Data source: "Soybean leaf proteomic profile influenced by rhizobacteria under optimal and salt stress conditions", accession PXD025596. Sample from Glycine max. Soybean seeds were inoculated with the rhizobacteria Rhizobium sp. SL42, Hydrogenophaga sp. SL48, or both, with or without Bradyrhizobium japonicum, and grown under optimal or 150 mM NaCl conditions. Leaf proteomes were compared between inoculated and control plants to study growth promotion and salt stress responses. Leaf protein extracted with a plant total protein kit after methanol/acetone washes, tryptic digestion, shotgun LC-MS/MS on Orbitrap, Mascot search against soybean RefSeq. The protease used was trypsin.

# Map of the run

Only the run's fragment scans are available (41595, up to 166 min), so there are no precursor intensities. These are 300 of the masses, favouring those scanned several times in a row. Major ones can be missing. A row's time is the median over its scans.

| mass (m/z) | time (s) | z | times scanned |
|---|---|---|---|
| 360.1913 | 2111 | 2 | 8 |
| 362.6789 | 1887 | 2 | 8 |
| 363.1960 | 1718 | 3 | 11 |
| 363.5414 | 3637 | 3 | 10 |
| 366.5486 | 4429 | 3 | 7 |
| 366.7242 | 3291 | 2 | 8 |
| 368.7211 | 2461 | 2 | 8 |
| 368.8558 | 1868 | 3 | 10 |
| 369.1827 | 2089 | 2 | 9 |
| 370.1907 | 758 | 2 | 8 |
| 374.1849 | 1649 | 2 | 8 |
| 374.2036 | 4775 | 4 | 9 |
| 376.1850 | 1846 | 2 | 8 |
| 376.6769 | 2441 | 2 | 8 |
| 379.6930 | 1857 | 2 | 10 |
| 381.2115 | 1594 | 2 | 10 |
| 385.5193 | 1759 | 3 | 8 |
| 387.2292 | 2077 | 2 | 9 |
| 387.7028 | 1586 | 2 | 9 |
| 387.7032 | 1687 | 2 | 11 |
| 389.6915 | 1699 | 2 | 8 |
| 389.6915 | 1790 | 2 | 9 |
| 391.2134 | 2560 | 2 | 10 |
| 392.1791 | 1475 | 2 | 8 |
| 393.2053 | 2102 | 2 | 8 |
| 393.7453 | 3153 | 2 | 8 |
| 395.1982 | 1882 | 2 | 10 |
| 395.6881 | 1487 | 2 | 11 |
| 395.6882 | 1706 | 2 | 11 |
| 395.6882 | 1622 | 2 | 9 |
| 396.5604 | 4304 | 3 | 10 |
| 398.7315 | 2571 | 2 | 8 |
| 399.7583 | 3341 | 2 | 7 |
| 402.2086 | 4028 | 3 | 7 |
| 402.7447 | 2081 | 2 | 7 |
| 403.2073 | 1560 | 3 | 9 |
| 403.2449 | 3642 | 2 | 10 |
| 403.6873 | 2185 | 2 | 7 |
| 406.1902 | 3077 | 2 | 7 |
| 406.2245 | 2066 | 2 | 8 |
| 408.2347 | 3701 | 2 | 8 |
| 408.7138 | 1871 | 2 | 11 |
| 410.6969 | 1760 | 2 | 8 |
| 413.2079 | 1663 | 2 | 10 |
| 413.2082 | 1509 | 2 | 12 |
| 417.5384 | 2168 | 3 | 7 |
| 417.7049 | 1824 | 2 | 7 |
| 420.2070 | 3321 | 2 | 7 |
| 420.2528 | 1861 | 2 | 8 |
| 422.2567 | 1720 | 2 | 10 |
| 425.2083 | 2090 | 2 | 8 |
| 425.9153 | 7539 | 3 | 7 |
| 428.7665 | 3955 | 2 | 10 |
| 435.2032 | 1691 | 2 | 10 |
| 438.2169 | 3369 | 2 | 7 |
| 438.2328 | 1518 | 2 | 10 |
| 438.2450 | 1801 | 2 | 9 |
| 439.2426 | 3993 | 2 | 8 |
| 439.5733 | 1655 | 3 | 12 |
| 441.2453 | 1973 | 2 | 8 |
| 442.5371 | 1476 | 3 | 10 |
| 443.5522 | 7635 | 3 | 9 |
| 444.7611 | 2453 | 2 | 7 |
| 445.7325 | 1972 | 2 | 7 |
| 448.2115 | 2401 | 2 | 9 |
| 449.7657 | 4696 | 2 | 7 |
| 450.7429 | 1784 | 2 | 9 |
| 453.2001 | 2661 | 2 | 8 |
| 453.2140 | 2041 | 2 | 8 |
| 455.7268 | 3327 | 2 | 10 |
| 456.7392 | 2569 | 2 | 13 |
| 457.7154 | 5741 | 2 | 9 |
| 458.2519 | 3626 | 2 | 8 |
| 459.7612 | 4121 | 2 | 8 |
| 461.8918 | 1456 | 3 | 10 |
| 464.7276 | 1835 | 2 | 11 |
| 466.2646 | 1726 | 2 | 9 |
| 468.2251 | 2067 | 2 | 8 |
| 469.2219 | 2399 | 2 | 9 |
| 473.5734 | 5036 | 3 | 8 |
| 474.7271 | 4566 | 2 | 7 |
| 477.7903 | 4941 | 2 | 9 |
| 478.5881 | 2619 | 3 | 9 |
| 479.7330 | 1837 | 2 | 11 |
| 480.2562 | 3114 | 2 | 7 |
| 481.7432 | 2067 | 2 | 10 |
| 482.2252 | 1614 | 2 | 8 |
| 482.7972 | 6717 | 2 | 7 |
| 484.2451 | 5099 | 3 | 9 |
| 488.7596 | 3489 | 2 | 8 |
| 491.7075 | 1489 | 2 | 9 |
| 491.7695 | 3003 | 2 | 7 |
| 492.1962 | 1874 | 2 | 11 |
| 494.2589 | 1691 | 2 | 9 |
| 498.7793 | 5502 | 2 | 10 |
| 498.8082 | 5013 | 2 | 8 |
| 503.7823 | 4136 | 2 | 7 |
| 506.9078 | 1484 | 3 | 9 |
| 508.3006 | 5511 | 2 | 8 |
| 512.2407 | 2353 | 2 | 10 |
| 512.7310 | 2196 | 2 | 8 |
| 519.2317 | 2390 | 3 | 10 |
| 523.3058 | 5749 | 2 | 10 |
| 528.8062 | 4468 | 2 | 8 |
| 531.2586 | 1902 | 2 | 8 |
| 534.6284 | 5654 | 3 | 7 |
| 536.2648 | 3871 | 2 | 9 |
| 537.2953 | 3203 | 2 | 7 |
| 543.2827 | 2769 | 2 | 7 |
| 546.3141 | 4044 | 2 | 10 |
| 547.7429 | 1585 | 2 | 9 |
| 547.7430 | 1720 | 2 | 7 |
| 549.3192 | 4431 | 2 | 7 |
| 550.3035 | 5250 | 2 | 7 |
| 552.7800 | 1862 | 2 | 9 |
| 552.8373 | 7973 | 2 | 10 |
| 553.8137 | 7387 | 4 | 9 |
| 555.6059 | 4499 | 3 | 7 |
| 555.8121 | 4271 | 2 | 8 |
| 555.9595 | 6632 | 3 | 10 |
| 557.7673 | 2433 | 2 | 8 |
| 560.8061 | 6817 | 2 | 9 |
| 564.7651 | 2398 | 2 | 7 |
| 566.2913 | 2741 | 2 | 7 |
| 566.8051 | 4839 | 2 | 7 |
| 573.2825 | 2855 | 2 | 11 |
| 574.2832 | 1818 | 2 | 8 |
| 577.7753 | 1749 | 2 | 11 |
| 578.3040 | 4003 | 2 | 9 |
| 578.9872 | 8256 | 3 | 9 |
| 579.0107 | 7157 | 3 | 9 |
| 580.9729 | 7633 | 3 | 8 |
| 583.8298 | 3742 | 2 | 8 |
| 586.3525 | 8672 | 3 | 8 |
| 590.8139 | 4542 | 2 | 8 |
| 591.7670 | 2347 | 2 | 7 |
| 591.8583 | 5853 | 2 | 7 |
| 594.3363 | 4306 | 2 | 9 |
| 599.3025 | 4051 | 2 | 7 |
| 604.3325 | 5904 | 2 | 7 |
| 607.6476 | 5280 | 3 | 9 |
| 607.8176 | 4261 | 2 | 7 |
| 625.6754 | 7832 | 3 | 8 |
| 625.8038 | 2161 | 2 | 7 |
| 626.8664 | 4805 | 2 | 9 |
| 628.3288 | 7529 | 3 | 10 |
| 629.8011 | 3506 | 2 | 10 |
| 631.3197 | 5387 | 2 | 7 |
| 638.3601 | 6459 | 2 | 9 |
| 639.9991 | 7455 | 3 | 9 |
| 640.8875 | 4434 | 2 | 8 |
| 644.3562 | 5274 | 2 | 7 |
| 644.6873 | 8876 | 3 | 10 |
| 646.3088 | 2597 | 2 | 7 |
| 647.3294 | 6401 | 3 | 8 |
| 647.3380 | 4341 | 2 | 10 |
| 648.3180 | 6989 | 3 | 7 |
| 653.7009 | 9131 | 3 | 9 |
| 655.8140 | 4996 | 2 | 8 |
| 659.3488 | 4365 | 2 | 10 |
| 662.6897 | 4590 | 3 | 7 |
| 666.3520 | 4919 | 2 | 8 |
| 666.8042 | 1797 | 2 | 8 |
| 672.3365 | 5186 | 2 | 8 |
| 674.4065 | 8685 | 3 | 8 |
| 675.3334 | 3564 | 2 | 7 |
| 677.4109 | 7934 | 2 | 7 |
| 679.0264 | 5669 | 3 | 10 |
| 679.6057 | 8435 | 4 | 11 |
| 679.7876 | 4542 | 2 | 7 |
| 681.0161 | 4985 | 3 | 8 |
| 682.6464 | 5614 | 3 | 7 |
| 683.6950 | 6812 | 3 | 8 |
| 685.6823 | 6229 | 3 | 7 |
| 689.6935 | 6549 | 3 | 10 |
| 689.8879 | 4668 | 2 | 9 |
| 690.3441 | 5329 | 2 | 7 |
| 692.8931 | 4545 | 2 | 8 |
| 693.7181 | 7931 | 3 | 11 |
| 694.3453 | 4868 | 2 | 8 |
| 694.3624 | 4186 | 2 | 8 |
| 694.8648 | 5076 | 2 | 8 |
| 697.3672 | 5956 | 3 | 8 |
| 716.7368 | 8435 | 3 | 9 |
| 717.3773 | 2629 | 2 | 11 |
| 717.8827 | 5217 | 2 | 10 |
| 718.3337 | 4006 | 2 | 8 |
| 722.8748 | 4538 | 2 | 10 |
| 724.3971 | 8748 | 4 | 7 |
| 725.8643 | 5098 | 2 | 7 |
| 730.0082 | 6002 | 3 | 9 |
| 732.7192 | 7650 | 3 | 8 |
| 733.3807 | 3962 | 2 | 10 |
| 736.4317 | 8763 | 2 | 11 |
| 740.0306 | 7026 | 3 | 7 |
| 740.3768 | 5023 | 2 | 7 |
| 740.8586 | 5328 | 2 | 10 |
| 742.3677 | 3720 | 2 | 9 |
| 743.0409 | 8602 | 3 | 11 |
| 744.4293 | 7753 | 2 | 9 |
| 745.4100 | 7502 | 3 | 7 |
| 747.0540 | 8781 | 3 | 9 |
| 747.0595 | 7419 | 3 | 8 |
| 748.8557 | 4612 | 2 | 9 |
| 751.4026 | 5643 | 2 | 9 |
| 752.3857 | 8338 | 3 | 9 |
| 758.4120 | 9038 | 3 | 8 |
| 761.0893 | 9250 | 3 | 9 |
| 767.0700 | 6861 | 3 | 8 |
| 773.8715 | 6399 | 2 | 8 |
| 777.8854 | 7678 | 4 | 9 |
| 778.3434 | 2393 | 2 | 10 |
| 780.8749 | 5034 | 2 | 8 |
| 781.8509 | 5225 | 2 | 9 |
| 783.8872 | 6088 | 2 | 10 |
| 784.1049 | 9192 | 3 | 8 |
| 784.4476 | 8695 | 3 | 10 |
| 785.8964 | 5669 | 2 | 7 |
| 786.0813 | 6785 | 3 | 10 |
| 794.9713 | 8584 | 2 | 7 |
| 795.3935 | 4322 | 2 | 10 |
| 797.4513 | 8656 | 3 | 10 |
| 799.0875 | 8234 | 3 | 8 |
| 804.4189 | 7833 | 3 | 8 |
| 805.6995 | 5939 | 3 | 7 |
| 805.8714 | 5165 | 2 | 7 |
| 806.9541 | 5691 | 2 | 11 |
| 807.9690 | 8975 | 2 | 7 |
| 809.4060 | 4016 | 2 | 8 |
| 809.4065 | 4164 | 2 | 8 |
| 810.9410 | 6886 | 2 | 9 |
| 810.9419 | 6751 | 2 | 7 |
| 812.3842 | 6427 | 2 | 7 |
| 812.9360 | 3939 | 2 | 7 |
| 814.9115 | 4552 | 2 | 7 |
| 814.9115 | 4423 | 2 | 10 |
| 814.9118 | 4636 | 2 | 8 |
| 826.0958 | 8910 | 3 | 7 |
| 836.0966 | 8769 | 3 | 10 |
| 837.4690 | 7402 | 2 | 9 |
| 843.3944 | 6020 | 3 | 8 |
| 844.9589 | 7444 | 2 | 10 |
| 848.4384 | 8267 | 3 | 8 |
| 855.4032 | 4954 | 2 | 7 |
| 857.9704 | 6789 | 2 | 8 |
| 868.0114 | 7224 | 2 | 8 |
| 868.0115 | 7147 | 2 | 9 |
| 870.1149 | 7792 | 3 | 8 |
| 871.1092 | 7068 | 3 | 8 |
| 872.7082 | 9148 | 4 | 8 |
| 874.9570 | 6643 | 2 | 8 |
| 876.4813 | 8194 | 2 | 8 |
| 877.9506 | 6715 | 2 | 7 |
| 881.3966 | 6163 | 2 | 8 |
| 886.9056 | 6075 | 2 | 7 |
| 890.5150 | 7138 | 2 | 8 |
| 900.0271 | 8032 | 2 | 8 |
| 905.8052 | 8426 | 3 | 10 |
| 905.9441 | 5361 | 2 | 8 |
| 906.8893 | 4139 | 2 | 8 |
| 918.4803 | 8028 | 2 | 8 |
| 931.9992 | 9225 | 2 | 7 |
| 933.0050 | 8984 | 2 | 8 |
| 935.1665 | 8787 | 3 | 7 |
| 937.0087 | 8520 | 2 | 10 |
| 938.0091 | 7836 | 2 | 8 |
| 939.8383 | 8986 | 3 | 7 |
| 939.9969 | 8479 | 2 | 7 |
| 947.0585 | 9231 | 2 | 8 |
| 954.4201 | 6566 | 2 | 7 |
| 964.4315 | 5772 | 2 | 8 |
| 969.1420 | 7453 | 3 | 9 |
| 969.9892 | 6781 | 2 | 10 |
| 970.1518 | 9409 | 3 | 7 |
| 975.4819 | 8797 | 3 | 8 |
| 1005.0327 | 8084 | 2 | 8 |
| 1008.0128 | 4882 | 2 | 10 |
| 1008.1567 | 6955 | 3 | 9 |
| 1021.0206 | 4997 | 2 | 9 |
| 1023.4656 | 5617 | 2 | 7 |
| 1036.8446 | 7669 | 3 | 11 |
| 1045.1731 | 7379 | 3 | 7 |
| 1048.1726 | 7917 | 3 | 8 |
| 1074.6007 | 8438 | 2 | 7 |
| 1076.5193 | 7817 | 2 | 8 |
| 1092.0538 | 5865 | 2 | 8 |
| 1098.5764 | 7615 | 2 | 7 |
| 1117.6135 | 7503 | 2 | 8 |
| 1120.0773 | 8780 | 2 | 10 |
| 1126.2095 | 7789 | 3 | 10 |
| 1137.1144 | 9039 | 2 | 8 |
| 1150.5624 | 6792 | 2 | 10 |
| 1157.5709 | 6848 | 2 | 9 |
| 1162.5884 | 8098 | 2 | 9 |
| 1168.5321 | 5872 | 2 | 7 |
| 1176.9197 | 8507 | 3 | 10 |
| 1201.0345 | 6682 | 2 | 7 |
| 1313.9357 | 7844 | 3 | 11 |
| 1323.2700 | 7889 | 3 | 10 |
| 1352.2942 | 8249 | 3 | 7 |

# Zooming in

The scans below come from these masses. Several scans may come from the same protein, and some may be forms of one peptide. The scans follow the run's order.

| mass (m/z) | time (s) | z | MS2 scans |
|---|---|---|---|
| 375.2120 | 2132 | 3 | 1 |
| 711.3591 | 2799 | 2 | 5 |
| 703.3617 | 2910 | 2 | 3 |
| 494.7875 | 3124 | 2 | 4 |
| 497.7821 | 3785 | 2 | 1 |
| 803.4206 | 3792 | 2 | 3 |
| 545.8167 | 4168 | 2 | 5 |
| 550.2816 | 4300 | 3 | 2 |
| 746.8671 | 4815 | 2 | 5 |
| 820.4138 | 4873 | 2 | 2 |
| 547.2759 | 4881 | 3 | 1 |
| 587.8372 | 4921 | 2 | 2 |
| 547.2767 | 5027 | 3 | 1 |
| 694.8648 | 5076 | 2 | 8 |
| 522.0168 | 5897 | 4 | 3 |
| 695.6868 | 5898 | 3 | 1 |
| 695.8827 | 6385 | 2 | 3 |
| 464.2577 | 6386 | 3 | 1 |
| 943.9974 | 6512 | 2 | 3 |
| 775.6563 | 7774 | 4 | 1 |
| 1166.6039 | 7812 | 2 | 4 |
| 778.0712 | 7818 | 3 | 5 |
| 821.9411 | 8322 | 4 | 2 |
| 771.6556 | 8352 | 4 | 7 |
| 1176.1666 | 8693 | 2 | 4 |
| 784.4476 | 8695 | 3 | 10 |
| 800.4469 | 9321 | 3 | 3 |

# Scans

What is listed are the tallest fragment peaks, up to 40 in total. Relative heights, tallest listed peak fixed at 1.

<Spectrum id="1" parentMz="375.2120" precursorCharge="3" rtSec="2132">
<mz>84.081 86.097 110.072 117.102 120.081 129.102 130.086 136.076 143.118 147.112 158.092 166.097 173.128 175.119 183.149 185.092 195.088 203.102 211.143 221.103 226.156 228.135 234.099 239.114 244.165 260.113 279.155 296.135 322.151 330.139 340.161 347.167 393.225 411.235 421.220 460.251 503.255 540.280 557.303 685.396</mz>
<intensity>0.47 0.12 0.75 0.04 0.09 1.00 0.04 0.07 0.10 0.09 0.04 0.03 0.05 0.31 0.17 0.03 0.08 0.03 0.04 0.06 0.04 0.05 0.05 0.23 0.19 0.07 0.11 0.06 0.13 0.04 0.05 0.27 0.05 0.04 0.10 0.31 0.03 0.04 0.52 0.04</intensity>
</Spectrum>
Proposed peptide: HTTVKPLGDR, probability 99%
Source protein: 20 kDa chaperonin, chloroplastic (LOC100804915, I1LY84)
Fragment annotation:
110.072 → immonium H
557.303 → y5
84.081 → immonium K-NH3
175.119 → y1
460.251 → y4
347.167 → y3
239.114 → b2
183.149 → int. PL-CO
322.151 → b3-H2O
86.097 → immonium L/I
279.155 → y5++
421.220 → b4-H2O
221.103 → b2-H2O
340.161 → b3
211.143 → int. PL
158.092 → y1-NH3
330.139 → y3-NH3
540.280 → y5-NH3
685.396 → y6
226.156 → int. KP
185.092 → int. TT-H2O
203.102 → int. TT

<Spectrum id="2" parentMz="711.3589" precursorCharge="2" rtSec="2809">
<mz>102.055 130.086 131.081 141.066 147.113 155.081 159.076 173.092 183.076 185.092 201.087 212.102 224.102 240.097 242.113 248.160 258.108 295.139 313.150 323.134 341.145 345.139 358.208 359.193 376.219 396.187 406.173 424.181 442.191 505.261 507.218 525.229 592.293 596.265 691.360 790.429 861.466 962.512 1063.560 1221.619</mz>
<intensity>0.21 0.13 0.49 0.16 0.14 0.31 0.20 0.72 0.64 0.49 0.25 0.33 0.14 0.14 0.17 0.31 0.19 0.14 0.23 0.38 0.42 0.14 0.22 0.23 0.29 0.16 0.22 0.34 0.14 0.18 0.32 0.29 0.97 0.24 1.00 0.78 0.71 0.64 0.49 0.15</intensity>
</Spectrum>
Proposed peptide: EAGTTTAVVSEQTK, probability 99%
Source protein: a variant or close relative of Triosephosphate isomerase (Q38IW8)
Fragment annotation:
691.360 → y6
592.293 → y5
790.429 → y7
173.092 → a2
861.466 → y8
183.076 → b2-H2O
962.512 → y9
1063.560 → y10
131.081 → int. GT-CO
341.145 → b4-H2O
248.160 → y2
376.219 → y3
201.087 → b2
359.193 → y3-NH3
358.208 → y3-H2O
102.055 → a1
159.076 → int. GT
258.108 → b3
505.261 → y4
141.066 → int. GT-H2O
1221.619 → y12
442.191 → b5-H2O
345.139 → int. SEQ
240.097 → b3-H2O
147.113 → y1
130.086 → y1-NH3

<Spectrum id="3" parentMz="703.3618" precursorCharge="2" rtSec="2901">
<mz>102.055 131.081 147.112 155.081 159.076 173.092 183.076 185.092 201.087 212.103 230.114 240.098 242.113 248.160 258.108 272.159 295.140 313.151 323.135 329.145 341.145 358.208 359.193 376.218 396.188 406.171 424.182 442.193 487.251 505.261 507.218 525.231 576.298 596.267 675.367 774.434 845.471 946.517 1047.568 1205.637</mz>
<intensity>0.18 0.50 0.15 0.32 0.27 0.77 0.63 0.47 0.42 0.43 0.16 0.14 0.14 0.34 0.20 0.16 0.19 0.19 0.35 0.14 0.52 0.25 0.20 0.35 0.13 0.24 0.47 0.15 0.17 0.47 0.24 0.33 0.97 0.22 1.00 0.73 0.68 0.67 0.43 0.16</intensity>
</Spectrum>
Proposed peptide: EAGTTTAVVAEQTK, probability 99%
Source protein: Triosephosphate isomerase (Q38IW8)
Fragment annotation:
675.367 → y6
576.298 → y5
173.092 → a2
774.434 → y7
845.471 → y8
946.517 → y9
183.076 → b2-H2O
341.145 → b4-H2O
131.081 → int. GT-CO
505.261 → y4
1047.568 → y10
201.087 → b2
376.218 → y3
248.160 → y2
159.076 → int. GT
358.208 → y3-H2O
258.108 → b3
359.193 → y3-NH3
102.055 → a1
487.251 → y4-H2O
1205.637 → y12
230.114 → a3
272.159 → int. TAV
147.112 → y1
442.193 → b5-H2O
329.145 → int. AEQ
240.098 → b3-H2O

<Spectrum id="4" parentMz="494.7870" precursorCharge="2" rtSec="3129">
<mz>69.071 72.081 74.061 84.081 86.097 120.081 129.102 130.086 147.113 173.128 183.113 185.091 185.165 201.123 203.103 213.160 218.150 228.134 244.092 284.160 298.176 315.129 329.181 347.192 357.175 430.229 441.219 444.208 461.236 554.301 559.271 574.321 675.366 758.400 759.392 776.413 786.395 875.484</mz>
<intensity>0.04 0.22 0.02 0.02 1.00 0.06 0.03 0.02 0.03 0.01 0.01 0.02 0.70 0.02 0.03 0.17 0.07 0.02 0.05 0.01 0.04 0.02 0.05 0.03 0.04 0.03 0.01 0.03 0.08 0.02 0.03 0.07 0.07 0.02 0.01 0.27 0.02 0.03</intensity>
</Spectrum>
Proposed peptide: IVTTLNEAK, probability 99%
Source protein: Triosephosphate isomerase (Q38IW8)
Fragment annotation:
86.097 → immonium L/I
185.165 → a2
776.413 → y7
72.081 → immonium V
213.160 → b2
461.236 → y4
218.150 → y2
675.366 → y6
574.321 → y5
329.181 → y3-H2O
244.092 → int. NE
357.175 → int. LNE
203.103 → int. TT
129.102 → y1-H2O
347.192 → y3
875.484 → y8
147.113 → y1
430.229 → int. TTLN
444.208 → y4-NH3
228.134 → int. LN
315.129 → int. NEA
84.081 → immonium K-NH3
130.086 → y1-NH3
74.061 → immonium T
185.091 → int. TT-H2O
201.123 → y2-NH3
758.400 → y7-H2O
759.392 → y7-NH3

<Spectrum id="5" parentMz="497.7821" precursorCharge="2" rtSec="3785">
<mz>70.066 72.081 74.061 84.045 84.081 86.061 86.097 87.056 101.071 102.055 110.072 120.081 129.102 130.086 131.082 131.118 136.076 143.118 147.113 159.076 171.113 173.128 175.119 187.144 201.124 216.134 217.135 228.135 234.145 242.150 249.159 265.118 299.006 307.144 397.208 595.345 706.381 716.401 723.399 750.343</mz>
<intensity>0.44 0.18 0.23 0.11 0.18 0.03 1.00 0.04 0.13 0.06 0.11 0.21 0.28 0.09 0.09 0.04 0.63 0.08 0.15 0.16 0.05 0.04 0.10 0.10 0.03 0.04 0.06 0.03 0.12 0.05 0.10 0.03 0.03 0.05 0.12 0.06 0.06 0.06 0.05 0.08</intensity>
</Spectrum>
Proposed peptide: TGLQVVYSK, probability 99%
Source protein: 20 kDa chaperonin, chloroplastic (LOC100804915, I1LY84)
Fragment annotation:
86.097 → immonium L/I
136.076 → immonium Y
129.102 → y1-H2O
74.061 → a1
72.081 → immonium V
84.081 → immonium K-NH3
159.076 → b2
147.113 → y1
101.071 → immonium Q
397.208 → y3
234.145 → y2
84.045 → immonium Q-NH3
131.082 → a2
130.086 → y1-NH3
143.118 → int. GL-CO
595.345 → y5
706.381 → y6-NH3
242.150 → int. LQ
171.113 → int. GL
723.399 → y6
216.134 → y2-H2O
228.135 → int. QV

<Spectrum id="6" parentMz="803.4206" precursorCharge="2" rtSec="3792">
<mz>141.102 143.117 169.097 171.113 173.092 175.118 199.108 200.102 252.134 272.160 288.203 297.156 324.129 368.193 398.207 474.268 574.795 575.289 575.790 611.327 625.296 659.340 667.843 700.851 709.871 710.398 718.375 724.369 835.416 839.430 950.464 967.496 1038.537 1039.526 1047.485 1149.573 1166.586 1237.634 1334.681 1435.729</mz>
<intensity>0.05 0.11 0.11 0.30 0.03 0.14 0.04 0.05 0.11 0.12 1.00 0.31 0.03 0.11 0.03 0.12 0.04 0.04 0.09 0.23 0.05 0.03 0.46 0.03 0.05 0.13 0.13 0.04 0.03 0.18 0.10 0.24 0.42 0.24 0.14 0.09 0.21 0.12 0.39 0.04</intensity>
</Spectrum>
Proposed peptide: VATPAQAQEVHADLR, probability 99%
Source protein: Triosephosphate isomerase (Q38IW8)
Fragment annotation:
288.203 → y2
667.843 → y12++
1038.537 → y9
1334.681 → y12
297.156 → int. PAQ
171.113 → b2
967.496 → y8
611.327 → y5
1166.586 → y10
839.430 → y7
175.118 → y1
718.375 → y13++
710.398 → y6
1237.634 → y11
474.268 → y4
272.160 → b3
169.097 → int. PA
368.193 → int. PAQA
143.117 → a2
950.464 → y8-NH3
1149.573 → y10-NH3
141.102 → int. PA-CO
625.296 → int. PAQAQE
200.102 → int. AQ
575.289 → y10-NH3++
574.795 → y10-H2O++
1435.729 → y13
199.108 → int. TP
659.340 → y12-NH3++
324.129 → int. HAD
398.207 → int. TPAQ
173.092 → int. AT

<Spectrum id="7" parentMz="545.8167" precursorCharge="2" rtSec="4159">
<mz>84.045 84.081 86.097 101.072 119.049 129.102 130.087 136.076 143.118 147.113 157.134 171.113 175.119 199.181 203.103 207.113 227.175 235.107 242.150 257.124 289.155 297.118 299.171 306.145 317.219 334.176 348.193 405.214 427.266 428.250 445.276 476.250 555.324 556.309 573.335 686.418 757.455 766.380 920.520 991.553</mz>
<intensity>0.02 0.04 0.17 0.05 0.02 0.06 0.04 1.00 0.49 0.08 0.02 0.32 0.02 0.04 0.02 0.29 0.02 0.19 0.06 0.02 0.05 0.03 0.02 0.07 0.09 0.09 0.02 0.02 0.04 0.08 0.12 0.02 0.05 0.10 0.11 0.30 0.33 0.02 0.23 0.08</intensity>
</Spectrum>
Proposed peptide: VAYALQQGLK, probability 99%
Source protein: Triosephosphate isomerase (Q38IW8)
Fragment annotation:
136.076 → immonium Y
143.118 → a2
757.455 → y7
171.113 → b2
686.418 → y6
207.113 → int. AY-CO
920.520 → y8
235.107 → int. AY
86.097 → immonium L/I
445.276 → y4
573.335 → y5
556.309 → y5-NH3
334.176 → b3
317.219 → y3
991.553 → y9
147.113 → y1
428.250 → y4-NH3
306.145 → int. AYA
242.150 → int. LQ
129.102 → y1-H2O
101.072 → immonium Q
130.087 → y1-NH3
84.081 → immonium K-NH3
427.266 → y4-H2O
257.124 → int. QQ
299.171 → int. QGL
405.214 → b4
476.250 → int. YALQ
348.193 → int. YAL
84.045 → immonium Q-NH3

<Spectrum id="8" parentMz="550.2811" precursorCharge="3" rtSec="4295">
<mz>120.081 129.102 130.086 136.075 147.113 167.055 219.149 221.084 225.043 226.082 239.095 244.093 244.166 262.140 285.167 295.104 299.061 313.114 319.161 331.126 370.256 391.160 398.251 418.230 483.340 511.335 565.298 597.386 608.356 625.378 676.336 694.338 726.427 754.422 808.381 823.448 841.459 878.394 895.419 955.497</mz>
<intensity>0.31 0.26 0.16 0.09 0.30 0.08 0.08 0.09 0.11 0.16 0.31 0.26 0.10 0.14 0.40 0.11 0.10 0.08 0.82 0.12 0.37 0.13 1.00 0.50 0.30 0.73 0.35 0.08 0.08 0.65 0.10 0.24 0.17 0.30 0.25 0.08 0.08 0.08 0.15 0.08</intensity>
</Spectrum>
Proposed peptide: RQLLNESNEFVGDK, probability 99%
Source protein: Triosephosphate isomerase (Q38IW8)
Fragment annotation:
398.251 → b3
319.161 → y3
511.335 → b4
625.378 → b5
418.230 → y4
285.167 → b2
370.256 → a3
565.298 → y5
120.081 → immonium F
754.422 → b6
147.113 → y1
483.340 → a4
244.093 → int. NE
129.102 → y1-H2O
808.381 → y7
694.338 → y6
726.427 → a6
130.086 → y1-NH3
226.082 → int. NE-H2O
895.419 → y8
262.140 → y2
391.160 → int. NEF
331.126 → int. NES
676.336 → y6-H2O
841.459 → b7
313.114 → int. NES-H2O
597.386 → a5
608.356 → b5-NH3
878.394 → y8-NH3
955.497 → b8
823.448 → b7-H2O

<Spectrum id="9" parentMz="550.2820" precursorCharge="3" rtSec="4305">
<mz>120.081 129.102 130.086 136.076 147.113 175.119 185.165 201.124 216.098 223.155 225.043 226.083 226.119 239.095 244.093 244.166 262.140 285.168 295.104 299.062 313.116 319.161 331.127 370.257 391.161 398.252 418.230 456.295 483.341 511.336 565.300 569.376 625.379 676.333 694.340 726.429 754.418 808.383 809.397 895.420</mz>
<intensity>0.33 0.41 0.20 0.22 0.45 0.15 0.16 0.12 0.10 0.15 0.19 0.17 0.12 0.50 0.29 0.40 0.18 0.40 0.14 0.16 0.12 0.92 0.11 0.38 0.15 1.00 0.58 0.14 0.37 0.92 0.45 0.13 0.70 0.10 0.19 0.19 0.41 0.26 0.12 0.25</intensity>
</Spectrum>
The same precursor as scan 8 and at about the same time. Shared peaks include scan 8's y1, y2, y3, y4, y5, y6, y7 and y8.
Proposed peptide: RQLLNESNEFVGDK, probability 99%
Source protein: Triosephosphate isomerase (Q38IW8)
Fragment annotation:
398.252 → b3
319.161 → y3
511.336 → b4
625.379 → b5
418.230 → y4
565.300 → y5
147.113 → y1
754.418 → b6
129.102 → y1-H2O
285.168 → b2
370.257 → a3
483.341 → a4
120.081 → immonium F
244.093 → int. NE
808.383 → y7
895.420 → y8
130.086 → y1-NH3
726.429 → a6
694.340 → y6
262.140 → y2
226.083 → int. NE-H2O
391.161 → int. NEF
313.116 → int. NES-H2O
331.127 → int. NES
676.333 → y6-H2O
216.098 → int. NE-CO

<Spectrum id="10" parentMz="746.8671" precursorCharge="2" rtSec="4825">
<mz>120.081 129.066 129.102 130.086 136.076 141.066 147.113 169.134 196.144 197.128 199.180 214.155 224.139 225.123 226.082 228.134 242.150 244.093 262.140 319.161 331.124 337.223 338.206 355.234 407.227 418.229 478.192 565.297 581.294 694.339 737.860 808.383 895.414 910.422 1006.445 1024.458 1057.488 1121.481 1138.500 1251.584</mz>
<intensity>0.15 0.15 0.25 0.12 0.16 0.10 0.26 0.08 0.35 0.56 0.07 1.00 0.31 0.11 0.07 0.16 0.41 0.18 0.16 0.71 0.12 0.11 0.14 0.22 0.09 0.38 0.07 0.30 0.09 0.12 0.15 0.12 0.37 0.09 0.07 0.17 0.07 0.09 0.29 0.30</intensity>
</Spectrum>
Against scan 8, the neutral mass is about 156.10 Da lighter. Shared peaks include scan 8's y1, y2, y3, y4, y5, y6, y7 and y8. Moved by the same mass: that scan's b3 to 242.150 (b2 here), b4 to 355.234 (b3 here).
Proposed peptide: QLLNESNEFVGDK, probability 99%
Source protein: Triosephosphate isomerase (Q38IW8)
Fragment annotation:
214.155 → a2
319.161 → y3
242.150 → b2
418.229 → y4
895.414 → y8
224.139 → b2-H2O
1251.584 → y11
565.297 → y5
1138.500 → y10
147.113 → y1
129.102 → y1-H2O
355.234 → b3
244.093 → int. NE
1024.458 → y9
228.134 → int. LN
262.140 → y2
737.860 → prec-H2O++
120.081 → immonium F
338.206 → b3-NH3
130.086 → y1-NH3
331.124 → int. NES
808.383 → y7
694.339 → y6
225.123 → b2-NH3
337.223 → b3-H2O
910.422 → b8-H2O
581.294 → b5-NH3
1121.481 → y10-NH3
1057.488 → b9-H2O
1006.445 → y9-H2O
226.082 → int. NE-H2O
478.192 → int. SNEF

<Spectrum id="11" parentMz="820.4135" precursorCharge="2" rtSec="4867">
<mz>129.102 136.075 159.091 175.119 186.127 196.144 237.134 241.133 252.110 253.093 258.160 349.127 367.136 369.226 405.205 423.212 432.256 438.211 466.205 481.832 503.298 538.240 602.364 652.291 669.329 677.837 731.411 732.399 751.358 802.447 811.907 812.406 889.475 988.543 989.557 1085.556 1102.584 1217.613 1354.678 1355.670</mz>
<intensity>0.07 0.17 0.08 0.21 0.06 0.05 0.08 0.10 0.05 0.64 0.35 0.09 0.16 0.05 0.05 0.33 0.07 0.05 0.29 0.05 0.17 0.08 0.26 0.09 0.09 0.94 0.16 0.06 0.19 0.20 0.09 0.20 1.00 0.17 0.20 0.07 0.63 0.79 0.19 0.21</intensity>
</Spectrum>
Proposed peptide: WVHDNVSAEVAASVR, probability 99%
Source protein: Triosephosphate isomerase (Q38IW8)
Fragment annotation:
889.475 → y9
677.837 → y13++
1217.613 → y12
253.093 → int. HD
1102.584 → y11
258.160 → a2
423.212 → b3
466.205 → int. VHDN
602.364 → y6
1355.670 → y13 13C
175.119 → y1
802.447 → y8
1354.678 → y13
751.358 → b6
503.298 → y5
988.543 → y10
367.136 → int. HDN
731.411 → y7
669.329 → y13-NH3++
811.907 → prec-NH3++
652.291 → b5
237.134 → int. VH
538.240 → b4
159.091 → immonium W
1085.556 → y11-NH3
432.256 → y4
405.205 → b3-H2O

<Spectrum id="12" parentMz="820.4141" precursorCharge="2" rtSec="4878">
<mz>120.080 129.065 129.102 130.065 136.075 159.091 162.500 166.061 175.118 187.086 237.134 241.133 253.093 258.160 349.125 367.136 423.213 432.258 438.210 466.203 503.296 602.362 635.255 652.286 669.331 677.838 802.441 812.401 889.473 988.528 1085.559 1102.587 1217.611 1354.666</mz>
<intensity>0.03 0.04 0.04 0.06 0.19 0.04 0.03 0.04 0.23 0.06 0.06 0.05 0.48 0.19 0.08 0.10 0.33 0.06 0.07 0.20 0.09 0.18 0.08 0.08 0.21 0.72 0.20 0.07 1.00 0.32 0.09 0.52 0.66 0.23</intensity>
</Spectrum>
The same precursor as scan 11 and at about the same time. Recurring here: that scan's y6, y8, y9, y10, y11, y12, y13 and y13++.
Proposed peptide: WVHDNVSAEVAASVR, probability 99%
Source protein: Triosephosphate isomerase (Q38IW8)
Fragment annotation:
889.473 → y9
677.838 → y13++
1217.611 → y12
1102.587 → y11
253.093 → int. HD
423.213 → b3
988.528 → y10
1354.666 → y13
175.118 → y1
669.331 → y13-NH3++
802.441 → y8
466.203 → int. VHDN
258.160 → a2
602.362 → y6
367.136 → int. HDN
503.296 → y5
1085.559 → y11-NH3
652.286 → b5
635.255 → b5-NH3
432.258 → y4
237.134 → int. VH
159.091 → immonium W

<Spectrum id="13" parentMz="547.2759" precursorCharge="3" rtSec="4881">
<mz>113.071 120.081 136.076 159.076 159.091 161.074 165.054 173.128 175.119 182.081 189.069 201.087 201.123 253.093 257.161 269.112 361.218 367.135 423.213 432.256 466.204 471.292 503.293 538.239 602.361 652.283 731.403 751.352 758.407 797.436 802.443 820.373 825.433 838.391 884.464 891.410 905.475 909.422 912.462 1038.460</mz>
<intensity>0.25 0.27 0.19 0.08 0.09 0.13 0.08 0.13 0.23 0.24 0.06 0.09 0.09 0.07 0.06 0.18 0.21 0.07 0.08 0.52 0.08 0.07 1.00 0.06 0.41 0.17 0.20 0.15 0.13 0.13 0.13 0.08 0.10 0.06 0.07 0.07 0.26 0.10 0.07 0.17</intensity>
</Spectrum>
Same neutral mass as scan 11, at another charge and at about the same time. The peaks in common include that scan's b5, b6, y1, y4, y5, y6, y7 and y8.
Proposed peptide: WVHDNVSAEVAASVR, probability 99%
Source protein: Triosephosphate isomerase (Q38IW8)
Fragment annotation:
503.293 → y5
432.256 → y4
602.361 → y6
175.119 → y1
361.218 → y3
731.403 → y7
1038.460 → b9
652.283 → b5
751.352 → b6
802.443 → y8
909.422 → b8
159.091 → immonium W
201.087 → int. AE
820.373 → b7-H2O
466.204 → int. VHDN
159.076 → int. SA
423.213 → b3
367.135 → int. HDN
253.093 → int. HD
891.410 → b8-H2O
838.391 → b7
538.239 → b4
257.161 → y2-NH3

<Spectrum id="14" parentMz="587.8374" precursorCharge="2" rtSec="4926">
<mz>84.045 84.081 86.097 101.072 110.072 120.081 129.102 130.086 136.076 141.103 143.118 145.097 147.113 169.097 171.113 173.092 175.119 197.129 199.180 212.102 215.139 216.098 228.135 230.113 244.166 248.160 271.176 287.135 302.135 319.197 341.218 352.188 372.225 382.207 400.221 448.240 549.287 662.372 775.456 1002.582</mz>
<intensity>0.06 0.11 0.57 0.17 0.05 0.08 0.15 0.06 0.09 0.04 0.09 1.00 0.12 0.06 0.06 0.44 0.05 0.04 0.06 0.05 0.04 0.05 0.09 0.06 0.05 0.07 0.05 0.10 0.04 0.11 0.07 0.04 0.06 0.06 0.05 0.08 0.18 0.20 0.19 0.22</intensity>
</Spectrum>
Proposed peptide: TAGGLLLTEATK, probability 99%
Source protein: 20 kDa chaperonin, chloroplastic (LOC100804915, I1LY84)
Fragment annotation:
145.097 → a2
86.097 → immonium L/I
173.092 → b2
1002.582 → y10
662.372 → y6
775.456 → y7
549.287 → y5
129.102 → y1-H2O
147.113 → y1
84.081 → immonium K-NH3
319.197 → y3
287.135 → b4
228.135 → int. GGL
143.118 → int. GL-CO
448.240 → y4
248.160 → y2
341.218 → int. GGLL
84.045 → immonium E-H2O
171.113 → int. GL
130.086 → y1-NH3
382.207 → b5-H2O
372.225 → a5
230.113 → b3
400.221 → b5
212.102 → b3-H2O
302.135 → int. TEA
215.139 → int. LT
197.129 → int. LT-H2O

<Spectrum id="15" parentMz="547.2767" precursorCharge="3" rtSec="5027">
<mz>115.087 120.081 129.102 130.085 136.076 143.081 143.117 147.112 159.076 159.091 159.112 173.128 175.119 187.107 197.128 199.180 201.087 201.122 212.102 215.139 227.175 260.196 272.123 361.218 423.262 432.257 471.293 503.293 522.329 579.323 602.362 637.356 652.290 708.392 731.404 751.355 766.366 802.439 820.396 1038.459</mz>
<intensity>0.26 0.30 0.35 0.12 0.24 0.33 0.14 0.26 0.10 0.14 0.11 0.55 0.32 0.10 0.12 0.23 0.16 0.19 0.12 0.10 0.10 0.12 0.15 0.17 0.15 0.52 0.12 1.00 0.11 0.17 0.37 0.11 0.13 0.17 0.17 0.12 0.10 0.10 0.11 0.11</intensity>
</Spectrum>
Same precursor as scan 13, but 2 min later. Recurring here: that scan's b9, y1, y3, y4, y5, y6, y7 and y8.
Proposed peptide: WVHDNVSAEVAASVR, probability 99%
Source protein: Triosephosphate isomerase (Q38IW8)
Fragment annotation:
503.293 → y5
432.257 → y4
602.362 → y6
175.119 → y1
731.404 → y7
361.218 → y3
159.091 → immonium W
652.290 → b5
751.355 → b6
1038.459 → b9
802.439 → y8

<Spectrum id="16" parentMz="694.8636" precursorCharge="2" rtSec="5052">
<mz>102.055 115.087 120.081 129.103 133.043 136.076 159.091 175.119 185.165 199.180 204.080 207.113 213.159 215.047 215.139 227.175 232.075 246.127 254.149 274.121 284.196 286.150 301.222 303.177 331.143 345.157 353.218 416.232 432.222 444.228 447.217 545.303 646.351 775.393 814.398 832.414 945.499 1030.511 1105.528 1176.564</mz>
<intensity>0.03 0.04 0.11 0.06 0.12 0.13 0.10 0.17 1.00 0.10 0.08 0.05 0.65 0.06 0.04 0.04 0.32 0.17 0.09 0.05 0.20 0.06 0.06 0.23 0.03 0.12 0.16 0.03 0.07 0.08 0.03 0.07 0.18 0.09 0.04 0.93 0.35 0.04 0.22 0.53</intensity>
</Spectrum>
Proposed peptide: VIAC(+57.02)IGETLEQR, probability 99%
Source protein: Triosephosphate isomerase (Q38IW8)
Fragment annotation:
185.165 → a2
832.414 → y7
213.159 → b2
1176.564 → y10
945.499 → y8
232.075 → int. AC(+57.02)
303.177 → y2
1105.528 → y9
284.196 → b3
646.351 → y5
246.127 → int. C(+57.02)I-CO
175.119 → y1
345.157 → int. IAC(+57.02)
133.043 → immonium C(cam)
775.393 → y6
444.228 → b4
204.080 → int. AC(+57.02)-CO
545.303 → y4
432.222 → y3
286.150 → y2-NH3
274.121 → int. C(+57.02)I
814.398 → y7-H2O
215.139 → int. TL
102.055 → immonium E
331.143 → int. C(+57.02)IG
416.232 → a4

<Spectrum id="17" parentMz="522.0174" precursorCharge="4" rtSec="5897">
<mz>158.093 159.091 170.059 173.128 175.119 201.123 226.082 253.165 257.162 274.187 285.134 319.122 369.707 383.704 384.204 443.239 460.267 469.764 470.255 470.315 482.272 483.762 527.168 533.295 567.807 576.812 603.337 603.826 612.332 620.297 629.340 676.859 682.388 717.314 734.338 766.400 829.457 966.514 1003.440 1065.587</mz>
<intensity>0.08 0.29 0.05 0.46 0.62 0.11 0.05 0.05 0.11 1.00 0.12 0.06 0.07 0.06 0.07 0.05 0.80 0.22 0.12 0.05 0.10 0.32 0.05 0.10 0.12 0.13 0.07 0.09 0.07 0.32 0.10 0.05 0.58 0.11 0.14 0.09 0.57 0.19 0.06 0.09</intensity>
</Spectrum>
Proposed peptide: SLLRPDFHVSAQNC(+57.02)WVR, probability 99%
Source protein: Triosephosphate isomerase (Q38IW8)
Fragment annotation:
274.187 → y2
460.267 → y3
175.119 → y1
682.388 → b6
829.457 → b7
173.128 → a2
483.762 → b8++
620.297 → y4
159.091 → immonium W
966.514 → b8
734.338 → y5
576.812 → b10++
285.134 → int. FH
567.807 → b10-H2O++
201.123 → b2
257.162 → y2-NH3
717.314 → y5-NH3
482.272 → int. LRPD
533.295 → b9++
1065.587 → b9
158.093 → y1-NH3
384.204 → int. FHV
612.332 → b11++
1003.440 → y8-NH3
443.239 → y3-NH3

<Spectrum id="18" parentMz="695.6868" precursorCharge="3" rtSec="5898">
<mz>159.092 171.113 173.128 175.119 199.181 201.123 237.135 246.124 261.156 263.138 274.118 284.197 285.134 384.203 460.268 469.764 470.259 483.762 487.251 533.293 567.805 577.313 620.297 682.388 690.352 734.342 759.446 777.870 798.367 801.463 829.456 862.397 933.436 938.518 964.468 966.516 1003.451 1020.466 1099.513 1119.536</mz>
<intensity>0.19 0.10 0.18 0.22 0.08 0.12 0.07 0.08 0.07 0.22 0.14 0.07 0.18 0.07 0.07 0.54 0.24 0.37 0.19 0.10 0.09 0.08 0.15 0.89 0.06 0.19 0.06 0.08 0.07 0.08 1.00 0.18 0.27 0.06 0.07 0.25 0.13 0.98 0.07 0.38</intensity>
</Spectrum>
The same neutral mass as scan 17, in a different charge state and at about the same time. Recurring here: that scan's b7, b8, b8++, b9++, y1, y3, y4 and y5.
Proposed peptide: SLLRPDFHVSAQNC(+57.02)WVR, probability 99%
Source protein: Triosephosphate isomerase (Q38IW8)
Fragment annotation:
829.456 → b7
1020.466 → y8
682.388 → b6
1119.536 → y9
483.762 → b8++
933.436 → y7
966.516 → b8
175.119 → y1
734.342 → y5
159.092 → immonium W
285.134 → int. FH
862.397 → y6
173.128 → a2
620.297 → y4
201.123 → b2
533.293 → b9++
567.805 → b10-H2O++
801.463 → a7
237.135 → int. HV
460.268 → y3
384.203 → int. FHV
938.518 → a8

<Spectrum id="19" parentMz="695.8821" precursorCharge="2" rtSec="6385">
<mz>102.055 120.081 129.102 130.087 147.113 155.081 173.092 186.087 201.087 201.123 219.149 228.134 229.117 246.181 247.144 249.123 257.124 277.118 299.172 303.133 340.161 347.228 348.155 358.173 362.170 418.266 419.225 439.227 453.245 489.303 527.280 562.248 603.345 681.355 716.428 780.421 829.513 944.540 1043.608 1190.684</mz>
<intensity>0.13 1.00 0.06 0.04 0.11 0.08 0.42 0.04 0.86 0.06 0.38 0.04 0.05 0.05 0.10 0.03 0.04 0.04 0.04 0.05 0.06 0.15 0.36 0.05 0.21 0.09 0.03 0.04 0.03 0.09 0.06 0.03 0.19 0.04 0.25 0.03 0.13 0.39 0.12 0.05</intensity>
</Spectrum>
Proposed peptide: AEFVDIINAATVK, probability 99%
Source protein: Triosephosphate isomerase (Q38IW8)
Fragment annotation:
120.081 → immonium F
201.087 → b2
173.092 → a2
944.540 → y9
219.149 → int. FV-CO
348.155 → b3
716.428 → y7
362.170 → int. FVD
603.345 → y6
347.228 → y3
829.513 → y8
102.055 → immonium E
1043.608 → y10
147.113 → y1
247.144 → int. FV
418.266 → y4
489.303 → y5
201.123 → int. TV
129.102 → y1-H2O
229.117 → int. DI
246.181 → y2
358.173 → int. NAAT
1190.684 → y11
299.172 → int. INA
257.124 → int. NAA
277.118 → int. EF
228.134 → int. IN
186.087 → int. NA
130.087 → y1-NH3
562.248 → b5
249.123 → int. EF-CO

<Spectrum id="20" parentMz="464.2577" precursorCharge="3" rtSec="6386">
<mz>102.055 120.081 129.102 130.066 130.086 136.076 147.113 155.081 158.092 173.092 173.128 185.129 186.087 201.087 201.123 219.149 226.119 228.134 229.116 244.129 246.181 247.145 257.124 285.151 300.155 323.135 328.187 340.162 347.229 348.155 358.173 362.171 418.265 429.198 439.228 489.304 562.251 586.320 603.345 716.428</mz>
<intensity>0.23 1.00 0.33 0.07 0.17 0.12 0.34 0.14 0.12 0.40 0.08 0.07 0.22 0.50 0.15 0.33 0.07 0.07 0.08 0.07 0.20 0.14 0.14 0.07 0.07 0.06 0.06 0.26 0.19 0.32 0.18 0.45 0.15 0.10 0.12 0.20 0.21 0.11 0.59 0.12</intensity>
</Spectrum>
Same neutral mass as scan 19, in a different charge state and at about the same time. Recurring here: that scan's b5, y1, y2, y3, y4, y5, y6 and y7.
Proposed peptide: AEFVDIINAATVK, probability 99%
Source protein: Triosephosphate isomerase (Q38IW8)
Fragment annotation:
120.081 → immonium F
603.345 → y6
201.087 → b2
362.171 → int. FVD
173.092 → a2
147.113 → y1
129.102 → y1-H2O
219.149 → int. FV-CO
348.155 → b3
102.055 → immonium E
186.087 → int. NA
562.251 → b5
489.304 → y5
246.181 → y2
347.229 → y3
358.173 → int. NAAT
130.086 → y1-NH3
201.123 → y4-NH3++
418.265 → y4
247.145 → int. FV
257.124 → int. NAA
716.428 → y7
158.092 → int. NA-CO
586.320 → y6-NH3
229.116 → int. DI
228.134 → int. IN
226.119 → int. AAT-H2O
244.129 → int. AAT
328.187 → int. VDI

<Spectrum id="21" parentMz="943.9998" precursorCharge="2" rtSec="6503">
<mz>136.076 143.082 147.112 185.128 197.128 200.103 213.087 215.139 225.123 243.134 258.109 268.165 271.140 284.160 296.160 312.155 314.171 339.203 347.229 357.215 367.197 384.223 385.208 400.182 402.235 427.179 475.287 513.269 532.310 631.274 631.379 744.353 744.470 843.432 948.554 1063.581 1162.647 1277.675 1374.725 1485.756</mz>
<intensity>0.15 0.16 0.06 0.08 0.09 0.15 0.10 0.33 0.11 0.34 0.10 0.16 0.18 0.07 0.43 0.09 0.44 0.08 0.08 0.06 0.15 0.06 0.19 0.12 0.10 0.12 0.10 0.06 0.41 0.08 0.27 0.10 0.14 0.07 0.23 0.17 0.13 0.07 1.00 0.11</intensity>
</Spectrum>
Proposed peptide: ELAAQPDVDGFLVGGASLK, probability 99%
Source protein: Triosephosphate isomerase (Q38IW8)
Fragment annotation:
1374.725 → y14
314.171 → b3
296.160 → b3-H2O
532.310 → y6
243.134 → b2
215.139 → a2
631.379 → y7
948.554 → y10
385.208 → b4
271.140 → int. AAQ
1063.581 → y11
143.082 → int. AA
200.103 → int. AQ
367.197 → b4-H2O
744.470 → y8
1162.647 → y12
1485.756 → y15-NH3
225.123 → b2-H2O
475.287 → y5
213.087 → int. PD
312.155 → int. PDV
347.229 → y3
631.274 → int. PDVDGF
185.128 → int. LA
1277.675 → y13
513.269 → b5
147.112 → y1
384.223 → int. LAAQ
357.215 → a4

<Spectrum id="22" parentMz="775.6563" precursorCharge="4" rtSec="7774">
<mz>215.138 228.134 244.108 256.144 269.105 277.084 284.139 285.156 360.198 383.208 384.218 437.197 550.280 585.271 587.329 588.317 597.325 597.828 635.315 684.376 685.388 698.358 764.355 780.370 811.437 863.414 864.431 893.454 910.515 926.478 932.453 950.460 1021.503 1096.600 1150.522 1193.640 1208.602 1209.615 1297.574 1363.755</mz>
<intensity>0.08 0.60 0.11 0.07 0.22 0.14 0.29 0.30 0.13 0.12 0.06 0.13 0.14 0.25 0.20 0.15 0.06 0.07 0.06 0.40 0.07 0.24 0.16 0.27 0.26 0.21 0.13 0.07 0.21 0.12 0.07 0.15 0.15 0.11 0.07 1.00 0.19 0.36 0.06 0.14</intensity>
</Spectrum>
Proposed peptide: KGGAYTGEVSAEM(+15.99)LVNLGIPWVIIGHSER, probability 99%
Source protein: Triosephosphate isomerase (Q38IW8)
Fragment annotation:
1193.640 → y10
228.134 → int. NL
285.156 → int. NLG
284.139 → y5-H2O++
811.437 → y7
585.271 → y5
698.358 → y6
863.414 → b9
910.515 → y8
764.355 → b8
950.460 → b10
1021.503 → b11
588.317 → y10-H2O++
1363.755 → y12
277.084 → int. EM(+15.99)
360.198 → int. M(+15.99)LV
383.208 → int. PWV
1096.600 → y9
597.828 → y10++ 13C
932.453 → b10-H2O
1150.522 → b12
1297.574 → b13
635.315 → b7
597.325 → y10++

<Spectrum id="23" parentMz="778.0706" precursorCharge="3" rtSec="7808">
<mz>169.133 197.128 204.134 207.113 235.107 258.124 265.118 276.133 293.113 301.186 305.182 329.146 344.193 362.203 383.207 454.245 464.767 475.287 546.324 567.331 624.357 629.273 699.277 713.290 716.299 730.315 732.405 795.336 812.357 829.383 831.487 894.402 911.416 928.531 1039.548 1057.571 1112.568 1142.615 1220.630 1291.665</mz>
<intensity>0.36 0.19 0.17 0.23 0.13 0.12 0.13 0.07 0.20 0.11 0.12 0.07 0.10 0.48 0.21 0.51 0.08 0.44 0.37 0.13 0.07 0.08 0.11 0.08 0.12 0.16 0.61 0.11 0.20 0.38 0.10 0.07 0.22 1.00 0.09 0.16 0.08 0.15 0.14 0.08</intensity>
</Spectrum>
Proposed peptide: ISNWDNVVLAYEPVWAIGTGK, probability 99%
Source protein: Triosephosphate isomerase (Q38IW8)
Fragment annotation:
928.531 → y9
732.405 → y7
454.245 → int. PVWA
362.203 → y4
475.287 → y5
829.383 → b7
546.324 → y6
169.133 → int. PV-CO
207.113 → int. AY-CO
911.416 → b8-NH3
383.207 → int. PVW
293.113 → int. YE
812.357 → b7-NH3
197.128 → int. PV
204.134 → y2
1057.571 → y10
730.315 → b6
1220.630 → y11
567.331 → int. PVWAI
235.107 → int. AY
265.118 → int. YE-CO
258.124 → int. WA
305.182 → y3
344.193 → y4-H2O
1039.548 → y10-H2O
464.767 → y9++
1112.568 → b10
713.290 → b6-NH3
1291.665 → y12
329.146 → int. DNV

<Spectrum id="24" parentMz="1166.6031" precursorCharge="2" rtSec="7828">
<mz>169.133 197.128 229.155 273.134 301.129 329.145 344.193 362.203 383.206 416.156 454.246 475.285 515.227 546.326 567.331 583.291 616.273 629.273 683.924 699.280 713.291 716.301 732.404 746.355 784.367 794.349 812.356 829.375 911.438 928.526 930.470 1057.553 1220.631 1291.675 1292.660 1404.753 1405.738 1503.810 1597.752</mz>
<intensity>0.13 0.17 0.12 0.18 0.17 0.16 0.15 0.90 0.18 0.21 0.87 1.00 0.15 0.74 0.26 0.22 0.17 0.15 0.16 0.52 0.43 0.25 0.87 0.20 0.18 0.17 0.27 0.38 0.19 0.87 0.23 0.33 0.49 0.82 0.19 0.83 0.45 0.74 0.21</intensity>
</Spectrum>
The same neutral mass as scan 23, in a different charge state and at about the same time. The peaks in common include scan 23's y4, y5, y6, y7, y9, y10, y11 and y12.
Proposed peptide: ISNWDNVVLAYEPVWAIGTGK, probability 99%
Source protein: Triosephosphate isomerase (Q38IW8)
Fragment annotation:
475.285 → y5
362.203 → y4
732.404 → y7
928.526 → y9
454.246 → int. PVWA
1404.753 → y13
1291.675 → y12
1503.810 → y14
546.326 → y6
1220.631 → y11
713.291 → b6-NH3
829.375 → b7
1057.553 → y10
812.356 → b7-NH3
567.331 → int. PVWAI
416.156 → int. NWD
911.438 → b8-NH3
273.134 → int. NW-CO
383.206 → int. PVW
301.129 → int. NW
616.273 → b5
197.128 → int. PV
329.145 → int. DNV
344.193 → y4-H2O
515.227 → int. WDNV
169.133 → int. PV-CO

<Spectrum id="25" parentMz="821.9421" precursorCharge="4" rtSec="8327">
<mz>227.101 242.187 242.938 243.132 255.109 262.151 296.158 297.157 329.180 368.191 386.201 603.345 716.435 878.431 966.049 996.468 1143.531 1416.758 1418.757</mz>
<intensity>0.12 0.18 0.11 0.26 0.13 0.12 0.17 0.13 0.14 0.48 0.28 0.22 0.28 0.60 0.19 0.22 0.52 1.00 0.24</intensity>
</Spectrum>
Proposed peptide: ELAAQPDVDGFLVGGASLKPEFVDIINAATVK, probability 60% or anything else, probability 40%
Source protein: a variant or close relative of Triosephosphate isomerase (Q38IW8), if the peptide is right
Fragment annotation:
1416.758 → y13
1143.531 → b11
368.191 → int. AAQP
716.435 → y7
243.132 → b2
603.345 → y6
996.468 → b10
242.187 → int. LK
296.158 → b3-H2O
329.180 → int. GASL
297.157 → int. AQP
227.101 → int. PE

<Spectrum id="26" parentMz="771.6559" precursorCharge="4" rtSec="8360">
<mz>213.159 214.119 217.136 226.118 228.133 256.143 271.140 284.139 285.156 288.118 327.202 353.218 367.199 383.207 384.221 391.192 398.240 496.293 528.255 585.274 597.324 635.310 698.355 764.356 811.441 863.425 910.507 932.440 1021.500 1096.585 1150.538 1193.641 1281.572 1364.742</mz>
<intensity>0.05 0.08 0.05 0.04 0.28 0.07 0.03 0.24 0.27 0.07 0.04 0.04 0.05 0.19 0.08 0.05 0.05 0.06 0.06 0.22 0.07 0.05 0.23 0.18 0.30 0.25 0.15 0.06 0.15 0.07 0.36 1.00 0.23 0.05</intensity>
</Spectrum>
Compared with scan 22, the neutral mass is about 16.00 Da lighter. Recurring here: that scan's b12, y5, y6, y7, y8, y9, y10 and y10++. Shifted by that mass: scan 22's b13 to 1281.572.
Proposed peptide: KGGAYTGEVSAEMLVNLGIPWVIIGHSER, probability 99%
Source protein: Triosephosphate isomerase (Q38IW8)
Fragment annotation:
1193.641 → y10
1150.538 → b12
811.441 → y7
228.133 → int. NL
285.156 → int. NLG
863.425 → b9
284.139 → y5-H2O++
1281.572 → b13
698.355 → y6
585.274 → y5
383.207 → int. PWV
764.356 → b8
910.507 → y8
1021.500 → b11
214.119 → int. VN
384.221 → int. VNLG
288.118 → int. TGE
1096.585 → y9
597.324 → y10++
496.293 → int. IPWV
932.440 → b10-H2O
528.255 → y4
213.159 → int. LV
391.192 → y3
398.240 → int. NLGI
635.310 → b7
327.202 → int. LVN
226.118 → b3-NH3

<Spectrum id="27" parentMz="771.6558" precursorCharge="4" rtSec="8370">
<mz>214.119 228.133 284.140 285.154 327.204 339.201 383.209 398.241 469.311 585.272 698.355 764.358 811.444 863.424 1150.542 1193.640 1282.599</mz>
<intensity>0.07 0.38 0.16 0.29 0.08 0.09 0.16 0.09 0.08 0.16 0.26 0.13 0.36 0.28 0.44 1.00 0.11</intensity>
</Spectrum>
Same precursor as scan 26 and at about the same time. Recurring here: that scan's b8, b9, b12, y5, y6, y7 and y10.
Proposed peptide: KGGAYTGEVSAEMLVNLGIPWVIIGHSER, probability 90%
Source protein: Triosephosphate isomerase (Q38IW8)
Fragment annotation:
1193.640 → y10
1150.542 → b12
228.133 → int. NL
811.444 → y7
285.154 → int. NLG
863.424 → b9
698.355 → y6
383.209 → int. PWV
585.272 → y5
284.140 → int. PW
764.358 → b8
398.241 → int. NLGI
327.204 → int. LVN
214.119 → int. VN

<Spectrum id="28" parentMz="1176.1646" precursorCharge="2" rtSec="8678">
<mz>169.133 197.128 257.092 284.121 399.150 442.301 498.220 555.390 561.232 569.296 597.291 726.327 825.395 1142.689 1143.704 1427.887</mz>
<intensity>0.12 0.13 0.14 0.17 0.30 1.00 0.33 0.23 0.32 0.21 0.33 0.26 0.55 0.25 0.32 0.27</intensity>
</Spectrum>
Proposed peptide: VPGEDVVEVVVSPPFVFLPVVK, probability 90%
Source protein: a variant or close relative of Triosephosphate isomerase (Q38IW8)
Fragment annotation:
442.301 → y4
825.395 → b8
597.291 → b6
498.220 → b5
399.150 → int. PGED
1427.887 → y13
1142.689 → y10
555.390 → y5
569.296 → a6
284.121 → int. PGE
197.128 → b2
169.133 → a2

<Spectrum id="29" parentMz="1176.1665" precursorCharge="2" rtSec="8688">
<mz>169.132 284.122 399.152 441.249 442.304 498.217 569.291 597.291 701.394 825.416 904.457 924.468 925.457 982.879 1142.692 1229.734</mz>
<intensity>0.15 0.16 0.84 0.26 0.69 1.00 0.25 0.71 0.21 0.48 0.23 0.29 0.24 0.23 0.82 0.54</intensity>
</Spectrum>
Same precursor as scan 28 and at about the same time. The peaks in common include scan 28's b5, b6, y4 and y10.
Proposed peptide: VPGEDVVEVVVSPPFVFLPVVK, probability 90%
Source protein: a variant or close relative of Triosephosphate isomerase (Q38IW8)
Fragment annotation:
498.217 → b5
399.152 → int. PGED
1142.692 → y10
597.291 → b6
442.304 → y4
1229.734 → y11
924.468 → b9
441.249 → int. PPFV
569.291 → a6
284.122 → int. PGE
169.132 → a2

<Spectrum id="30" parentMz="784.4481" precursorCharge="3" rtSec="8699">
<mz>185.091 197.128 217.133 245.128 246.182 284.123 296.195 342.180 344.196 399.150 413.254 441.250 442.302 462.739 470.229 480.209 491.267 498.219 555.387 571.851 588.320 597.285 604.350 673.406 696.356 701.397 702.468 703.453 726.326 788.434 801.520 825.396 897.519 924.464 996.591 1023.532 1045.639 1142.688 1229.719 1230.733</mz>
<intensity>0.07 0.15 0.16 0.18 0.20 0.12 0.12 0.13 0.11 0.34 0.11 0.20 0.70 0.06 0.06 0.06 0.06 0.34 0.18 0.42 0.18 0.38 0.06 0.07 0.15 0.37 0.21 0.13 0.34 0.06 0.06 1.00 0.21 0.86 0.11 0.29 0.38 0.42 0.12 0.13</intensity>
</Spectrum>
The same neutral mass as scan 29, in a different charge state and at about the same time. Shared peaks include scan 29's b5, b6, b9, y4, y10 and y11.
Proposed peptide: VPGEDVVEVVVSPPFVFLPVVK, probability 99%
Source protein: a variant or close relative of Triosephosphate isomerase (Q38IW8)
Fragment annotation:
825.396 → b8
924.464 → b9
442.302 → y4
571.851 → y10++
1142.688 → y10
597.285 → b6
1045.639 → y9
701.397 → int. PPFVFL
399.150 → int. PGED
498.219 → b5
1023.532 → b10
246.182 → y2
441.250 → int. PPFV
245.128 → int. PF
588.320 → int. PPFVF
555.387 → y5
217.133 → int. PF-CO
197.128 → b2
696.356 → b7
1230.733 → y11 13C
342.180 → int. PPF
1229.719 → y11
284.123 → int. PGE
296.195 → int. PVV
344.196 → int. PFV
185.091 → int. SP
801.520 → y7
480.209 → b5-H2O
604.350 → int. PFVFL
491.267 → int. PFVF

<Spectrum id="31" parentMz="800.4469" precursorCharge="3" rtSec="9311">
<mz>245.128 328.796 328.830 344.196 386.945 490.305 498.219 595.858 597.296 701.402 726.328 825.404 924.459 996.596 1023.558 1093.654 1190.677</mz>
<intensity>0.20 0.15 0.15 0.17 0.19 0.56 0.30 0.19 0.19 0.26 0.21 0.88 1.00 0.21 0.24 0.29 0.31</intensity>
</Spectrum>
Proposed peptide: VPGEDVVEVVVSPPFVFLPFVK, probability 90%
Source protein: Triosephosphate isomerase (Q38IW8)
Fragment annotation:
924.459 → b9
825.404 → b8
490.305 → y4
498.219 → b5
1093.654 → y9
701.402 → int. PPFVFL
1023.558 → b10
996.596 → y8
245.128 → int. PF
597.296 → b6
595.858 → y10++
344.196 → int. PFV

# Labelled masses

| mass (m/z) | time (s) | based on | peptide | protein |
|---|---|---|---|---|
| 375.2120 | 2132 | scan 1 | HTTVKPLGDR | 20 kDa chaperonin, chloroplastic (I1LY84) |
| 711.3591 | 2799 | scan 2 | EAGTTTAVVSEQTK | a variant or close relative of Triosephosphate isomerase (Q38IW8) |
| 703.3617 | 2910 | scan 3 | EAGTTTAVVAEQTK | Triosephosphate isomerase (Q38IW8) |
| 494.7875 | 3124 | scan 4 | IVTTLNEAK | Triosephosphate isomerase (Q38IW8) |
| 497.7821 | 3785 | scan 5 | TGLQVVYSK | 20 kDa chaperonin, chloroplastic (I1LY84) |
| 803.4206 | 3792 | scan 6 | VATPAQAQEVHADLR | Triosephosphate isomerase (Q38IW8) |
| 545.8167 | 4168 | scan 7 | VAYALQQGLK | Triosephosphate isomerase (Q38IW8) |
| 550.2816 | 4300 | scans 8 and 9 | RQLLNESNEFVGDK | Triosephosphate isomerase (Q38IW8) |
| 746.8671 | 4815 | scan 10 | QLLNESNEFVGDK | Triosephosphate isomerase (Q38IW8) |
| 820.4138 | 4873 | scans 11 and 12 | WVHDNVSAEVAASVR | Triosephosphate isomerase (Q38IW8) |
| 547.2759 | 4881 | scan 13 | WVHDNVSAEVAASVR | Triosephosphate isomerase (Q38IW8) |
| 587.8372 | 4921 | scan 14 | TAGGLLLTEATK | 20 kDa chaperonin, chloroplastic (I1LY84) |
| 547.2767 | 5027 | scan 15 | WVHDNVSAEVAASVR | Triosephosphate isomerase (Q38IW8) |
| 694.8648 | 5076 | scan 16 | VIAC(+57.02)IGETLEQR | Triosephosphate isomerase (Q38IW8) |
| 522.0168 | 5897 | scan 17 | SLLRPDFHVSAQNC(+57.02)WVR | Triosephosphate isomerase (Q38IW8) |
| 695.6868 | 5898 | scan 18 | SLLRPDFHVSAQNC(+57.02)WVR | Triosephosphate isomerase (Q38IW8) |
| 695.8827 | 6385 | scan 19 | AEFVDIINAATVK | Triosephosphate isomerase (Q38IW8) |
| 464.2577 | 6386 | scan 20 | AEFVDIINAATVK | Triosephosphate isomerase (Q38IW8) |
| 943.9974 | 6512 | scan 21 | ELAAQPDVDGFLVGGASLK | Triosephosphate isomerase (Q38IW8) |
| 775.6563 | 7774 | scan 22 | KGGAYTGEVSAEM(+15.99)LVNLGIPWVIIGHSER | Triosephosphate isomerase (Q38IW8) |
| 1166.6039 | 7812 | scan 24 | ISNWDNVVLAYEPVWAIGTGK | Triosephosphate isomerase (Q38IW8) |
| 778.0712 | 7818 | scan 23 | ISNWDNVVLAYEPVWAIGTGK | Triosephosphate isomerase (Q38IW8) |
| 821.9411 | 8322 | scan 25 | ELAAQPDVDGFLVGGASLKPEFVDIINAATVK (uncertain) | a variant or close relative of Triosephosphate isomerase (Q38IW8), if the peptide is right |
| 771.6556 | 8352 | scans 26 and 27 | KGGAYTGEVSAEMLVNLGIPWVIIGHSER | Triosephosphate isomerase (Q38IW8) |
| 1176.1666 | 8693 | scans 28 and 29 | VPGEDVVEVVVSPPFVFLPVVK | a variant or close relative of Triosephosphate isomerase (Q38IW8) |
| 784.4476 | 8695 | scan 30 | VPGEDVVEVVVSPPFVFLPVVK | a variant or close relative of Triosephosphate isomerase (Q38IW8) |
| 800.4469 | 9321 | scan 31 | VPGEDVVEVVVSPPFVFLPFVK | Triosephosphate isomerase (Q38IW8) |

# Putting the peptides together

- Scans 1, 5 and 14: 3 peptides of 20 kDa chaperonin, chloroplastic (LOC100804915, I1LY84). These scans cover residues 57-66, 117-125 and 176-187 of its 251 residues.
- Scans 2, 3, 4, 6, 7, 8, 9, 10, 11, 12, 13, 15, 16, 17, 18, 19, 20, 21, 22, 23, 24, 26, 27, 28, 29, 30 and 31: 16 peptides of Triosephosphate isomerase (Q38IW8) or of its close relatives. Scan 25 may belong here too.